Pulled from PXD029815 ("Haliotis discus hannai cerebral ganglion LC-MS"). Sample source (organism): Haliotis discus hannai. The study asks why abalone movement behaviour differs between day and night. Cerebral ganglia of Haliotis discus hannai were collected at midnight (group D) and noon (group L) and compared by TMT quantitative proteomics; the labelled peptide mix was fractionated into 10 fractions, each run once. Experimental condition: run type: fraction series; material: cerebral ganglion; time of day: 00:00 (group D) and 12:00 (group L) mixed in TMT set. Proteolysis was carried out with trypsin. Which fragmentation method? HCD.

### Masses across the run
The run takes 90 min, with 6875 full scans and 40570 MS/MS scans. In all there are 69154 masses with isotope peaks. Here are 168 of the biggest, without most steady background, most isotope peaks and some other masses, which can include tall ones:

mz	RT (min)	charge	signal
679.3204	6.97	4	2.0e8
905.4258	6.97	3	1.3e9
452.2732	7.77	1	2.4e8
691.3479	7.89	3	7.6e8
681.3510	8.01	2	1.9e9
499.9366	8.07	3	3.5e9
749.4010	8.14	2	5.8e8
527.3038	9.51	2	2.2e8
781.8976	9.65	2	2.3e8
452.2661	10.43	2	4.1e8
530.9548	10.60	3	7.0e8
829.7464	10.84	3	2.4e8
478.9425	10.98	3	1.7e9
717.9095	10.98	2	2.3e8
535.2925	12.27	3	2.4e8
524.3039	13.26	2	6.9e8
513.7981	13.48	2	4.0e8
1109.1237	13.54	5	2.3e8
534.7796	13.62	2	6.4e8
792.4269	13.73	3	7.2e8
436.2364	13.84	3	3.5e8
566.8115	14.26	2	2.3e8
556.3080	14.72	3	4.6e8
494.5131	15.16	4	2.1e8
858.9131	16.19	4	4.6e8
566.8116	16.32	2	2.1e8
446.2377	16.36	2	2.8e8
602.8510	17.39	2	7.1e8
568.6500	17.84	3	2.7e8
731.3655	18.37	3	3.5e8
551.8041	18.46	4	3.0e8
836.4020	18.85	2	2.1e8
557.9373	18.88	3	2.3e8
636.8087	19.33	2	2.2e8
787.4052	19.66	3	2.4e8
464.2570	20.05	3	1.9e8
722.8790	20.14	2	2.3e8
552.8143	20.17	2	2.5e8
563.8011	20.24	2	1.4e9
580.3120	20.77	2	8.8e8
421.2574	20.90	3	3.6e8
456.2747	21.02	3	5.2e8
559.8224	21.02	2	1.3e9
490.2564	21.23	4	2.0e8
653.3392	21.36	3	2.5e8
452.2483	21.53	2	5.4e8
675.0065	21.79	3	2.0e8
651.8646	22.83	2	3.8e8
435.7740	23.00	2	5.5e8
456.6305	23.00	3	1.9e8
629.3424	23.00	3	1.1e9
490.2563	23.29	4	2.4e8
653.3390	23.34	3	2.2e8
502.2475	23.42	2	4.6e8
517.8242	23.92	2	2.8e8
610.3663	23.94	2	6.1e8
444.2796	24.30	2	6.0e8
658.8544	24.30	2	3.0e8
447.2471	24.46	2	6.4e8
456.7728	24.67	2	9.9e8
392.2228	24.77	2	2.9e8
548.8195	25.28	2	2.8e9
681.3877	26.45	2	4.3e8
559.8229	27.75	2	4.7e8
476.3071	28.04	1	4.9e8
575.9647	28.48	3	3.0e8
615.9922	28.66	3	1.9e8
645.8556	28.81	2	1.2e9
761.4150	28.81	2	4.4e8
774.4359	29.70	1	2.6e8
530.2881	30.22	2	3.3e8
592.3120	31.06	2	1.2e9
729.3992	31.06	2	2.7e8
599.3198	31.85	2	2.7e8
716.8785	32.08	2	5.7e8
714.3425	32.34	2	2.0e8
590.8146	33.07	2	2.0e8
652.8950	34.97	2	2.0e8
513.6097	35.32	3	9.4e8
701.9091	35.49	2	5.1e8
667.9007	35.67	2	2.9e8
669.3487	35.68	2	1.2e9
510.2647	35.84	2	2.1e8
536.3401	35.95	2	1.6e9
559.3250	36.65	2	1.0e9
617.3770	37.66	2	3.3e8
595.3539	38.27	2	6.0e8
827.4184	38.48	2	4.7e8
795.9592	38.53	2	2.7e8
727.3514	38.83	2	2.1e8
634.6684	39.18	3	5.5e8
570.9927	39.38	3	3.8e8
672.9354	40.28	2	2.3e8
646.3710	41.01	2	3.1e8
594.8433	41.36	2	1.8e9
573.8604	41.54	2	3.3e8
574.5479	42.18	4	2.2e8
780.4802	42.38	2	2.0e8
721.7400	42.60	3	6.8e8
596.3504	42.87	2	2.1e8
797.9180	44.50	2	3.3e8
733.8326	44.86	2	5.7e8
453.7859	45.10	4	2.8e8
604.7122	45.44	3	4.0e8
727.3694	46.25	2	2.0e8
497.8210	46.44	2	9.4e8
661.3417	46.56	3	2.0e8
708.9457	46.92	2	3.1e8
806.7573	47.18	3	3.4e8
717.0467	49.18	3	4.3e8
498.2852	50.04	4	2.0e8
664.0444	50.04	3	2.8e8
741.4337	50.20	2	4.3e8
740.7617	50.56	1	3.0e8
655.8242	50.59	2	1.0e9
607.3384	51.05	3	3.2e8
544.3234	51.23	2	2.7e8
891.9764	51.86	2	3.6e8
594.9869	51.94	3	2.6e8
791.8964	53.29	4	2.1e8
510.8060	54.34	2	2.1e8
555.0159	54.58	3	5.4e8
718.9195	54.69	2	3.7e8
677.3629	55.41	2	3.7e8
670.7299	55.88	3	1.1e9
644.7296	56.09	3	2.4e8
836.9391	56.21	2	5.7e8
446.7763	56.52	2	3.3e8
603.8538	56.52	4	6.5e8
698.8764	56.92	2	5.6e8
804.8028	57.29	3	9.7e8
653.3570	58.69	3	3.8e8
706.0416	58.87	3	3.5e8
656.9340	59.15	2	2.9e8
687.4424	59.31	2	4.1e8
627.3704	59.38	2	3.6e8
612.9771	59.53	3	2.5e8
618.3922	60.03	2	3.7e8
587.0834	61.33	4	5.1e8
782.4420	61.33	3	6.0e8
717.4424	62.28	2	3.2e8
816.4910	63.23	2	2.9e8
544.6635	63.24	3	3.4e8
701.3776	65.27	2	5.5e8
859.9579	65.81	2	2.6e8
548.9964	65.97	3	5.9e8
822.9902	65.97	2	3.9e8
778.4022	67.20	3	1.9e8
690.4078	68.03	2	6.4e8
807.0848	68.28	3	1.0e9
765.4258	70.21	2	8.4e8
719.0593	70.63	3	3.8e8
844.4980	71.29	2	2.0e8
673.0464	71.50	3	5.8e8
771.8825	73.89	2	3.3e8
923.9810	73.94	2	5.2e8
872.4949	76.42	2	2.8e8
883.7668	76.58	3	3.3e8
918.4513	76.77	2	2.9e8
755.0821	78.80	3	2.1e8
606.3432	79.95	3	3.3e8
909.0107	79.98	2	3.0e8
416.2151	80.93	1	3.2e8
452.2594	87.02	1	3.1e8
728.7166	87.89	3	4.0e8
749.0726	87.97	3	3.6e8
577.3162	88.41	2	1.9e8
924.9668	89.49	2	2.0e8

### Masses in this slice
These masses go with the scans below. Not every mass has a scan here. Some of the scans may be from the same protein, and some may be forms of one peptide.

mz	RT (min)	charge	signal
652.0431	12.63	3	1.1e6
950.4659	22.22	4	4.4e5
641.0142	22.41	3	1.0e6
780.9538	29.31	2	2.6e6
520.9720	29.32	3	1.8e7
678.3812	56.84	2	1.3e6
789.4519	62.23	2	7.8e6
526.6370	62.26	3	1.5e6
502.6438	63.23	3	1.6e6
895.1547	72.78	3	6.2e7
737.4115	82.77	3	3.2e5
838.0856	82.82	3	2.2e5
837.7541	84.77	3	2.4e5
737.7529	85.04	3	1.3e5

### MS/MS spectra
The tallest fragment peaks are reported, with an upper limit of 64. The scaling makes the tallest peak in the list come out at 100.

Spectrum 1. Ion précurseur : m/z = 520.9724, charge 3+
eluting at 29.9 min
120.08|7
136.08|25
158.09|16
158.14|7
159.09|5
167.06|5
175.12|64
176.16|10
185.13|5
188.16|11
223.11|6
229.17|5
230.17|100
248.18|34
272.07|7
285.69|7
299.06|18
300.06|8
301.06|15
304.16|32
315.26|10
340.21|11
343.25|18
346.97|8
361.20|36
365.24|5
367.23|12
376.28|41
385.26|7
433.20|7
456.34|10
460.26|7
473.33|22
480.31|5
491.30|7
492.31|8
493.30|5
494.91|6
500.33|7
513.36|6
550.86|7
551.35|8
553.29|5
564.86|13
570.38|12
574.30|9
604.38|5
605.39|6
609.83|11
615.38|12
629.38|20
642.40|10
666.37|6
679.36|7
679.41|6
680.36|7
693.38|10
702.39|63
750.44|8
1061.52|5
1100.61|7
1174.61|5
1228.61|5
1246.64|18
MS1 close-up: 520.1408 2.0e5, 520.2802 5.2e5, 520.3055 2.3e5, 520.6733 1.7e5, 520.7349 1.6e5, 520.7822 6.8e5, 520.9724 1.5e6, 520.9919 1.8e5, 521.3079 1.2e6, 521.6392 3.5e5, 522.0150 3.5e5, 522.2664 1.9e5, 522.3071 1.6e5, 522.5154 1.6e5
Ranked matches:
- [TMT6plex]-LLGEK[TMT6plex]EEER (high)
Assigned peaks:
y1-NH3 158.09
y1 175.12
cleaved tag 230.17
y2 304.16
a1 315.26
b1 343.25
y3 433.20
b2 456.34
y5^2+ 460.26
b5^2+ 500.33
b3 513.36
y7^2+ 553.29
b6^2+ 564.86
y8^2+ 609.83
b7^2+ 629.38
b4 642.40

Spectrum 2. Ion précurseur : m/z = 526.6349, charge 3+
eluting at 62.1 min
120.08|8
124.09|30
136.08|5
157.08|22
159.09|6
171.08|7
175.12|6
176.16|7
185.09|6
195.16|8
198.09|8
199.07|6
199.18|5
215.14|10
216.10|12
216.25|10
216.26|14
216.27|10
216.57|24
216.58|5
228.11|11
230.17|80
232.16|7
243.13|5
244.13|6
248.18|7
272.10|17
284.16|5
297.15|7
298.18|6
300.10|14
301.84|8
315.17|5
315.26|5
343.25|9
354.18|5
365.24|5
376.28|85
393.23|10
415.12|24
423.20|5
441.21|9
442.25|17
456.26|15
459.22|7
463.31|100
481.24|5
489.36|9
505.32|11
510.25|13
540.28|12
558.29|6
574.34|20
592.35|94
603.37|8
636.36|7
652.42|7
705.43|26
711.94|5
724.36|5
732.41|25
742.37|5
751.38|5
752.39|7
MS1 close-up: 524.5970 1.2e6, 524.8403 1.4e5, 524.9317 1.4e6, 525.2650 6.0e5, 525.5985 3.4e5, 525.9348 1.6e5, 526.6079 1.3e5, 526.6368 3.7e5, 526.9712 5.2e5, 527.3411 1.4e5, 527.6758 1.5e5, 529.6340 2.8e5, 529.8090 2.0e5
Ranked matches:
- SGVNTVTTLIESK[TMT6plex] (high)
Assigned peaks:
cleaved tag 230.17
y2^2+ 232.16
b3 244.13
VNT-H2O internal 297.15
VNT internal 315.17
y1 376.28
b5-H2O 441.21
b5 459.22
y2 463.31
b6-H2O 540.28
b6 558.29
y3-H2O 574.34
y3 592.35
y4 705.43
b8-H2O 742.37

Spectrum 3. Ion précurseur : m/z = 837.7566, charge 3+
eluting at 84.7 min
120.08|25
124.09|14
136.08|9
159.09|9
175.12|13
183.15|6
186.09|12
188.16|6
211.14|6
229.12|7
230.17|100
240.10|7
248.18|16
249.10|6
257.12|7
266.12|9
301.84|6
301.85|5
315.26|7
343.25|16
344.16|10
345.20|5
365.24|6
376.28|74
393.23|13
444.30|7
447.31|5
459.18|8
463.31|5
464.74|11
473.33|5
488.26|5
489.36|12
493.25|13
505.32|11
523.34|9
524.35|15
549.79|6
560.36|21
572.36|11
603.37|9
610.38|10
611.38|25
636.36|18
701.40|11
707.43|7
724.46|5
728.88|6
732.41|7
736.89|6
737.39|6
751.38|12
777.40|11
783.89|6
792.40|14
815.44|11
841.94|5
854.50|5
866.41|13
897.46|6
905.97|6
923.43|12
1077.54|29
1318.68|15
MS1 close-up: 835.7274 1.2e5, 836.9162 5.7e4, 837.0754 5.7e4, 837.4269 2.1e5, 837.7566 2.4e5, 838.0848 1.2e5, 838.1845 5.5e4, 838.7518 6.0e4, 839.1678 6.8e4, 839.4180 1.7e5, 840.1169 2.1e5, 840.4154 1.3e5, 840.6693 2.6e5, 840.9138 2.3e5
Ranked matches:
- [TMT6plex]-DFDTSQFETEQVFFPSK[TMT6plex] picked at isotope +1 (fairly high)
Assigned peaks:
immonium F 120.08
cleaved tag 230.17
b1 345.20
y1 376.28
y2 463.31
y3 560.36
y4 707.43
y5 854.50
b6 923.43

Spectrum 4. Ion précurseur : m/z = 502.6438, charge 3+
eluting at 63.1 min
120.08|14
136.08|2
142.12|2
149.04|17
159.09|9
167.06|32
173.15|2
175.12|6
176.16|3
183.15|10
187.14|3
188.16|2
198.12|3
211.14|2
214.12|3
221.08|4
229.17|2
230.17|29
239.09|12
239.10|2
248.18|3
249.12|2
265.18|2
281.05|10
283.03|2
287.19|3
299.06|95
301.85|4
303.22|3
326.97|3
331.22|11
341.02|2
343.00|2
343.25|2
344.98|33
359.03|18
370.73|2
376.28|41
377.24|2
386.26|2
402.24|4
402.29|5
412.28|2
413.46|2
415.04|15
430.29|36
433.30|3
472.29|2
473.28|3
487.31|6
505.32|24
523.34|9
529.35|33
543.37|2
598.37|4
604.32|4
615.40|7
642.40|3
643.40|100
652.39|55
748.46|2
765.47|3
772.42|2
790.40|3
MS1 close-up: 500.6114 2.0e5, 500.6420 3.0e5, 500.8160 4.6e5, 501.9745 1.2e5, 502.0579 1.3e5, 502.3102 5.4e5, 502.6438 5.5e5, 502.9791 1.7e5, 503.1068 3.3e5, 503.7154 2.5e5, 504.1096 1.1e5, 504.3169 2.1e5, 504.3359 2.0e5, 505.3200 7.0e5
Ranked matches:
- [TMT6plex]-TVVNPLFEK[TMT6plex] picked at isotope +1 (high)
Assigned peaks:
immonium F 120.08
PL-CO internal 183.15
PL internal 211.14
VN internal 214.12
cleaved tag 230.17
a1 303.22
b1 331.22
y1 376.28
a2 402.29
b2-H2O 412.28
b2 430.29
y2-H2O 487.31
y2 505.32
b3 529.35
a4 615.40
b4 643.40
y3 652.39
y4 765.47

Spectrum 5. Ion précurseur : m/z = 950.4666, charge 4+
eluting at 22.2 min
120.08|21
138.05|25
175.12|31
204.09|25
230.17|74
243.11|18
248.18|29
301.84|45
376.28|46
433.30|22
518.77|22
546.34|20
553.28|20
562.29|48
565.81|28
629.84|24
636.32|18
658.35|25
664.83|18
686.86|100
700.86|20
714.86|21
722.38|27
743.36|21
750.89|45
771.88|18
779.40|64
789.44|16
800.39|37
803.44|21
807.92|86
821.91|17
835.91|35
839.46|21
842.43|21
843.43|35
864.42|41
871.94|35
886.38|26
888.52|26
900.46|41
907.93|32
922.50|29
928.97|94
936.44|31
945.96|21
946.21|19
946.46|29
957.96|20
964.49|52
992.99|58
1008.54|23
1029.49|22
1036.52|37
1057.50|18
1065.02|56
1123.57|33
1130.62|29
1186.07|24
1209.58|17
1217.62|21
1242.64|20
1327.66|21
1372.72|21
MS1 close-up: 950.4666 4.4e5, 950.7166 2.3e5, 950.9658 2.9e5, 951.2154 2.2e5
Ranked matches: no confident match

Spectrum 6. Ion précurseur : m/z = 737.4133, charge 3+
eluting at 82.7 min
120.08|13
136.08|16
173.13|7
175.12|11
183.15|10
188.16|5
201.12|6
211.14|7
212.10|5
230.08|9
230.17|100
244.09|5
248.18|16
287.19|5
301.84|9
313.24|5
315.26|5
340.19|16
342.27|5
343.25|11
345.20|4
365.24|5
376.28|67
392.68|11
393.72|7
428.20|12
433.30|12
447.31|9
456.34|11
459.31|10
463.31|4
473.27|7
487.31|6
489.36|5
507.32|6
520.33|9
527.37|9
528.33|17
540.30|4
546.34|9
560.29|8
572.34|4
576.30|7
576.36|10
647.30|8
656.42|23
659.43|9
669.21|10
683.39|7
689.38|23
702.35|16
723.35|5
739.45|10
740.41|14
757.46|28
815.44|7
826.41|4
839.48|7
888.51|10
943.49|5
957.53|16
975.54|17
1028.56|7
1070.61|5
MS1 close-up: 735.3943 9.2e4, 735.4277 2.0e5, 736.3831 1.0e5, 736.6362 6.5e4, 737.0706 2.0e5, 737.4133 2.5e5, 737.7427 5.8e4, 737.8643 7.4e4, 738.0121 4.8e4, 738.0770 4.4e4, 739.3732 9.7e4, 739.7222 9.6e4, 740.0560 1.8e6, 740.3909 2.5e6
Ranked matches:
- [TMT6plex]-MSQLPLEVGSVVGYSGK[TMT6plex] picked at isotope +1 (high)
Assigned peaks:
immonium Y 136.08
cleaved tag 230.17
PLE internal 340.19
y1 376.28
y2 433.30
y3 520.33
b3 576.30
y4 683.39
b4 689.38
y5 740.41
y6 839.48
b7 1028.56

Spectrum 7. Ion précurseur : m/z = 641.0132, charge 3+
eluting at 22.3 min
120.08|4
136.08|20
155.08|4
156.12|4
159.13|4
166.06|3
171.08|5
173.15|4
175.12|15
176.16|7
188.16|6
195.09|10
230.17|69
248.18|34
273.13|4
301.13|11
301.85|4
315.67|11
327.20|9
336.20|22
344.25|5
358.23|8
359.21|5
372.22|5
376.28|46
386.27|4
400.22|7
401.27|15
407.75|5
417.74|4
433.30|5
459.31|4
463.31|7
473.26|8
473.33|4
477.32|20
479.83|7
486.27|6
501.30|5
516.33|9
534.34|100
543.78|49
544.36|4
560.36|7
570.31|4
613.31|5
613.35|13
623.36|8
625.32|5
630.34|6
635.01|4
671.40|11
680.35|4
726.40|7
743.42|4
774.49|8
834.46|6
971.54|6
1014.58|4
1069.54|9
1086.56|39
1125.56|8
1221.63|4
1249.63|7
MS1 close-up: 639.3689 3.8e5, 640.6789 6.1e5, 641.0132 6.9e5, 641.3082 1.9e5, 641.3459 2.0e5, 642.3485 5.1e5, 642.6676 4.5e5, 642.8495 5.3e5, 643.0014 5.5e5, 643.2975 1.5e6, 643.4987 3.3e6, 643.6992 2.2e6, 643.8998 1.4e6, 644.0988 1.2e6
Ranked matches:
- [TMT6plex]-RDELVEDYHGTK[TMT6plex] picked at isotope +1 (high)
Assigned peaks:
immonium Y 136.08
HG internal 195.09
cleaved tag 230.17
YH-CO internal 273.13
YH internal 301.13
b3^2+ 315.67
y4-H2O^2+ 327.20
y4^2+ 336.20
b4^2+ 372.22
y1 376.28
b1 386.27
y5^2+ 417.74
y2-H2O 459.31
y2 477.32
b6^2+ 486.27
b2 501.30
y3-H2O 516.33
y3 534.34
b7^2+ 543.78
b3-NH3 613.31
b8^2+ 625.32
b3 630.34
p-NH3^3+ 635.01
y4 671.40
b4-NH3 726.40
b4 743.42
y5 834.46
b6 971.54
b7-NH3 1069.54
b7 1086.56
a8 1221.63
b8 1249.63

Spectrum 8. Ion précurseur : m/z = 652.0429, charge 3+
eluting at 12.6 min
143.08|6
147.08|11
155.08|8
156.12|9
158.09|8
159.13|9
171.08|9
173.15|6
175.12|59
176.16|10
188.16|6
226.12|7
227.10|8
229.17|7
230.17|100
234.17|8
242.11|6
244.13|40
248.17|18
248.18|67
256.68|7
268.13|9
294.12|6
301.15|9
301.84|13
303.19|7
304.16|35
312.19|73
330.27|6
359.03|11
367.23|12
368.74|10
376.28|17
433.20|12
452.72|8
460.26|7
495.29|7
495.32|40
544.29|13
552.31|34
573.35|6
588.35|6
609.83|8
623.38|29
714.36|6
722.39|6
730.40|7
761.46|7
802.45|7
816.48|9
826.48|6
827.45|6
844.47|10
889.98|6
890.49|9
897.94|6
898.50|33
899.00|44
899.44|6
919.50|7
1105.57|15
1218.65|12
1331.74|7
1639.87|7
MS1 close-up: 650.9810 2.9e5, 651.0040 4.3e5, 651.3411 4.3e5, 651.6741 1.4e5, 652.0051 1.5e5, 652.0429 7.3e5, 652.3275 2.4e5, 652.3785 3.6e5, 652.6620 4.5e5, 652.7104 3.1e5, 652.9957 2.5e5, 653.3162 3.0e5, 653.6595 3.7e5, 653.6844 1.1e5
Ranked matches:
- [TMT6plex]-KHQLLGEK[TMT6plex]EEER (low)
- K[TMT6plex]HQLLGEK[TMT6plex]EEER (low)
Positional isomers that this scan does not fully resolve.
Assigned peaks for the first candidate:
y1-NH3 158.09
y1 175.12
cleaved tag 230.17
b2^2+ 248.17
b3-H2O^2+ 303.19
y2 304.16
b3^2+ 312.19
a1 330.27
b4^2+ 368.74
y3 433.20
y5^2+ 460.26
b2 495.32
y8^2+ 609.83
b3 623.38
y10^2+ 730.40
b9^2+ 761.46
y5 919.50
y7 1105.57
y8 1218.65
y9 1331.74

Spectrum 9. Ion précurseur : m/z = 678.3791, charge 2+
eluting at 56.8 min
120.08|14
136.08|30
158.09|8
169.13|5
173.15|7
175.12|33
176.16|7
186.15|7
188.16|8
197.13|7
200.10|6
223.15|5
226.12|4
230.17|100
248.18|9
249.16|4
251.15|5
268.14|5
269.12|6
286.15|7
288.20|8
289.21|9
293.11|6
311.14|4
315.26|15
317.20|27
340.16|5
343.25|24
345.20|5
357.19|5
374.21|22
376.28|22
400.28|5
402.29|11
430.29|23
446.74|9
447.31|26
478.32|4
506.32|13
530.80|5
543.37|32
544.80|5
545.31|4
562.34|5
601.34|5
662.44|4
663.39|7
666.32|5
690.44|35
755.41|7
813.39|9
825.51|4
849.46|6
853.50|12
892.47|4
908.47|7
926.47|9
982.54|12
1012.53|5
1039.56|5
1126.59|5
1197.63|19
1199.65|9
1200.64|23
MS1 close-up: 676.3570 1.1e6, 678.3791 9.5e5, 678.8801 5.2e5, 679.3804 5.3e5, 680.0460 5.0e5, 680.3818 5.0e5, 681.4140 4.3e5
Ranked matches: none found

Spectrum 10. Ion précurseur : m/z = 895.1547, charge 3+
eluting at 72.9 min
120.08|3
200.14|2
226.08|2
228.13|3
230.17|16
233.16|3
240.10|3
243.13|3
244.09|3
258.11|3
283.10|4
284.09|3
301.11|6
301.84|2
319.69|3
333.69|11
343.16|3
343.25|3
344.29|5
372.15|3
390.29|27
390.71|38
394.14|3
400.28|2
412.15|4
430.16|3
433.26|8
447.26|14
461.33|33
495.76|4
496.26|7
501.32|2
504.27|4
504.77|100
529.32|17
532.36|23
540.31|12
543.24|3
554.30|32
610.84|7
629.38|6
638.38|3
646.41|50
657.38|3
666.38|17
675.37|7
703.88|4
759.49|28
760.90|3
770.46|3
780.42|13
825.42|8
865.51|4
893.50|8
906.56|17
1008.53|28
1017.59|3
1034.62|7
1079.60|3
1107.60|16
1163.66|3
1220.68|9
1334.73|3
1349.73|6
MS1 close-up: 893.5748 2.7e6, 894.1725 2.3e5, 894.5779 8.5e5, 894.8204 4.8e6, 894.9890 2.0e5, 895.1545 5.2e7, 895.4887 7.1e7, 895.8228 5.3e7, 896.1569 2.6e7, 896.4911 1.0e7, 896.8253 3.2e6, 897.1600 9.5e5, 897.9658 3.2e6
Ranked matches: unidentified

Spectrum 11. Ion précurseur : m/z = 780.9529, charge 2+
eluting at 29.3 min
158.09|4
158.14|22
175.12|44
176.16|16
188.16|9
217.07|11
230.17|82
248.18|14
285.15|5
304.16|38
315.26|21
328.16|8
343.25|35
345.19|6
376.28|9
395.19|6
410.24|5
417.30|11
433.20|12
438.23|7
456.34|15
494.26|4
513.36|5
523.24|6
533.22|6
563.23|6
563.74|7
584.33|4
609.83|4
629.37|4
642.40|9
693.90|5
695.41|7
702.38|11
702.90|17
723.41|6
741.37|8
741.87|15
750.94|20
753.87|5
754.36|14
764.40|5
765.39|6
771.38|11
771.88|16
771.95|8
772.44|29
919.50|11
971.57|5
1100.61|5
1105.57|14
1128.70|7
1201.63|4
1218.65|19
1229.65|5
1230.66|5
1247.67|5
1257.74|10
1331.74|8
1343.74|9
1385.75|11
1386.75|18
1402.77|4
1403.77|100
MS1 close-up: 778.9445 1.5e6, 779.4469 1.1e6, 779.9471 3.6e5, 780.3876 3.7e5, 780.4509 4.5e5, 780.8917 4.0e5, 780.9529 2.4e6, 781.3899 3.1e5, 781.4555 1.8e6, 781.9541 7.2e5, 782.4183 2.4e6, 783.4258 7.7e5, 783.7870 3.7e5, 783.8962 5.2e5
Same neutral mass as scan 1, in a different charge state. Shared peaks include that scan's b2, b3, b4, b7^2+, y1, y2, y3 and y8^2+.
Ranked matches:
- [TMT6plex]-LLGEK[TMT6plex]EEER (high)
Assigned peaks:
y1-NH3 158.09
y1 175.12
cleaved tag 230.17
y2 304.16
a1 315.26
b1 343.25
y3 433.20
b2 456.34
b3 513.36
y8^2+ 609.83
b7^2+ 629.37
b4 642.40
b8^2+ 693.90
p-H2O^2+ 771.95
p-NH3^2+ 772.44
y5 919.50
y7 1105.57
b6 1128.70
y8-NH3 1201.63
y8 1218.65
b7 1257.74

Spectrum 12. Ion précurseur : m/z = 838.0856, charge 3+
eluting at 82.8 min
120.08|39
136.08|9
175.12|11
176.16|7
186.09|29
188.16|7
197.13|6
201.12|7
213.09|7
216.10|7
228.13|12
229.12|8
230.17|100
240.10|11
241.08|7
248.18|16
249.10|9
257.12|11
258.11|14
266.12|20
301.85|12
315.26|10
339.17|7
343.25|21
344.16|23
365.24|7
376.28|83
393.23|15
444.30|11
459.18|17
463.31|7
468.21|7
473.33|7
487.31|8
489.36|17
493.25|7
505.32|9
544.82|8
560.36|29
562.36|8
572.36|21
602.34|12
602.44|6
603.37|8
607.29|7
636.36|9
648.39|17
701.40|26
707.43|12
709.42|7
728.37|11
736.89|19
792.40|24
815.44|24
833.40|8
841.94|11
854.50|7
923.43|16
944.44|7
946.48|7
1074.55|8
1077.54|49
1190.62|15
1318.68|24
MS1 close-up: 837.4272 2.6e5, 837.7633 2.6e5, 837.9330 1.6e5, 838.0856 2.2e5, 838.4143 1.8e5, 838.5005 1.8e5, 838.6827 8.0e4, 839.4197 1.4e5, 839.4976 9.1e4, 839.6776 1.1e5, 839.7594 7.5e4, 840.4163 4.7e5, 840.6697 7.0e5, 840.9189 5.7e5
Ranked matches:
- [TMT6plex]-DFDTSQFETEQ[Deamidated]VFFPSK[TMT6plex] picked at isotope +1 (low)
- [TMT6plex]-DFDTSQFETEQVFFPSK[TMT6plex] picked at isotope +2 (very low)
The 1 Da shift has two readings: isotope or deamidation.
Assigned peaks for the first candidate:
immonium F 120.08
cleaved tag 230.17
y1 376.28
y2 463.31
y3 560.36
b3 607.29
y4 707.43
y5 854.50
b6 923.43

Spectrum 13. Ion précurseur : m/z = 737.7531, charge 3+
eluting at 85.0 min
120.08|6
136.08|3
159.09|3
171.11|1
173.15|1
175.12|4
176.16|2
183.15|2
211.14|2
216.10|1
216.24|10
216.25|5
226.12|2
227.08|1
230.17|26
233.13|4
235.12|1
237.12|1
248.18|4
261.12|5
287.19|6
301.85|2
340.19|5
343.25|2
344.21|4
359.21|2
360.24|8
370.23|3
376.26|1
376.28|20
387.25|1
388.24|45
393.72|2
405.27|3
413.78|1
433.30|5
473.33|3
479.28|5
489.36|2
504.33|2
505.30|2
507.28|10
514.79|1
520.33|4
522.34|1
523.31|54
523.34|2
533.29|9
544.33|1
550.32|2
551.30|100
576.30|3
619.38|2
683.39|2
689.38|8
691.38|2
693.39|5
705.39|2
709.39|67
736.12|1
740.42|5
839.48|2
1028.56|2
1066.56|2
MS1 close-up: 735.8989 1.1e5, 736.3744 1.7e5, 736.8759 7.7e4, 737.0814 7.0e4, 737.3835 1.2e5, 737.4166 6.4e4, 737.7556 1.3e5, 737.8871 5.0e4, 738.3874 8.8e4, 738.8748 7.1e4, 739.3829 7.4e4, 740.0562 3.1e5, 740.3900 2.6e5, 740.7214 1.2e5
Ranked matches:
- [TMT6plex]-MSQLPLEVGSVVGYSGK[TMT6plex] picked at isotope +2 (fairly high)
Assigned peaks:
immonium Y 136.08
cleaved tag 230.17
y1 376.28
y2 433.30
y3 520.33
y9-NH3^2+ 533.29
b3 576.30
y4 683.39
b4 689.38
y5 740.42
y6 839.48
b7 1028.56

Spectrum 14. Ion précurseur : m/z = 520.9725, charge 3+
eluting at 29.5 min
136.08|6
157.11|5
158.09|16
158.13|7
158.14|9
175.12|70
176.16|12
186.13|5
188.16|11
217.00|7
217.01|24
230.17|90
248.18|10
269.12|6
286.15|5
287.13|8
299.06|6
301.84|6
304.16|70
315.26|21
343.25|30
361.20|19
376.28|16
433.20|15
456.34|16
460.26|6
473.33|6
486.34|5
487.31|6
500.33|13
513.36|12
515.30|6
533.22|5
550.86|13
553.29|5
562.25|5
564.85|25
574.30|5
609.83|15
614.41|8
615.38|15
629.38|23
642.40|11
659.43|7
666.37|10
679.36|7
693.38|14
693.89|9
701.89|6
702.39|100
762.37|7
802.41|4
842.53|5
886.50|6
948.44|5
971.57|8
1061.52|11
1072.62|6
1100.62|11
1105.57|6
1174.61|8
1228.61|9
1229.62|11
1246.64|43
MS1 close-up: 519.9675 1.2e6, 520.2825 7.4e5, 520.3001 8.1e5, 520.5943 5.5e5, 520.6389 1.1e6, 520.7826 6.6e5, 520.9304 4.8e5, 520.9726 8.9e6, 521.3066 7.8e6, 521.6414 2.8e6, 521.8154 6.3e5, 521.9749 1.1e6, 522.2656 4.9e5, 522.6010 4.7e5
Same precursor as scan 1 and at about the same time. The peaks in common include that scan's b6^2+, b7^2+, y1, y2, y3, y5^2+, y7^2+ and y8^2+.
Ranked matches:
- [TMT6plex]-LLGEK[TMT6plex]EEER (high)
Assigned peaks:
y1-H2O 157.11
y1-NH3 158.09
y1 175.12
cleaved tag 230.17
y2-H2O 286.15
y2-NH3 287.13
y2 304.16
a1 315.26
b1 343.25
y3 433.20
b2 456.34
y5^2+ 460.26
EK[TMT6plex] internal 487.31
b5^2+ 500.33
b3 513.36
y7^2+ 553.29
y4 562.25
b6^2+ 564.85
y8^2+ 609.83
a4 614.41
b7^2+ 629.38
b4 642.40
b8^2+ 693.89
y7 1105.57

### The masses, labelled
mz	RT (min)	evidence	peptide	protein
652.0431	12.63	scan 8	[TMT6plex]-KHQLLGEK[TMT6plex]EEER (site uncertain)	glutathione transferase (B3VDE4)
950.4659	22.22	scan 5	not assigned	-
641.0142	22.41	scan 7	[TMT6plex]-RDELVEDYHGTK[TMT6plex] picked at isotope +1	PREP
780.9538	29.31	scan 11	[TMT6plex]-LLGEK[TMT6plex]EEER	glutathione transferase (B3VDE4)
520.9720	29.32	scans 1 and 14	[TMT6plex]-LLGEK[TMT6plex]EEER	glutathione transferase (B3VDE4)
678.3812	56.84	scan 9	not assigned	-
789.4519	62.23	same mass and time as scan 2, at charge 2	SGVNTVTTLIESK[TMT6plex]	RPL7A
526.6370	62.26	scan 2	SGVNTVTTLIESK[TMT6plex]	RPL7A
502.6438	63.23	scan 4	[TMT6plex]-TVVNPLFEK[TMT6plex] picked at isotope +1	RPL7A
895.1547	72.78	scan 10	not assigned	-
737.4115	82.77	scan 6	[TMT6plex]-MSQLPLEVGSVVGYSGK[TMT6plex] picked at isotope +1	PREP
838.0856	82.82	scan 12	[TMT6plex]-DFDTSQFETEQ[Deamidated]VFFPSK[TMT6plex] picked at isotope +1 (uncertain)	PREP, if the peptide is right
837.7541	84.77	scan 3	[TMT6plex]-DFDTSQFETEQVFFPSK[TMT6plex] picked at isotope +1	PREP
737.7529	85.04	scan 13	[TMT6plex]-MSQLPLEVGSVVGYSGK[TMT6plex] picked at isotope +2	PREP

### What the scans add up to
- Scans 1, 8, 11 and 14: 2 peptides of glutathione transferase (B3VDE4, Haliotis discus). These scans cover residues 82-93 of its 215 residues.
- Scans 2 and 4: 2 peptides of 60S ribosomal protein L7a (RPL7A, A0A0H4PIL4, Haliotis discus). These scans cover residues 19-27 and 131-143 of its 218 residues.
- Scans 3, 6, 7 and 13: 3 peptides of Prolyl endopeptidase (PREP, A0A1X9T5X9, Haliotis discus). These scans cover residues 11-22, 371-387 and 428-444 of its 706 residues. Scan 12 may belong here too.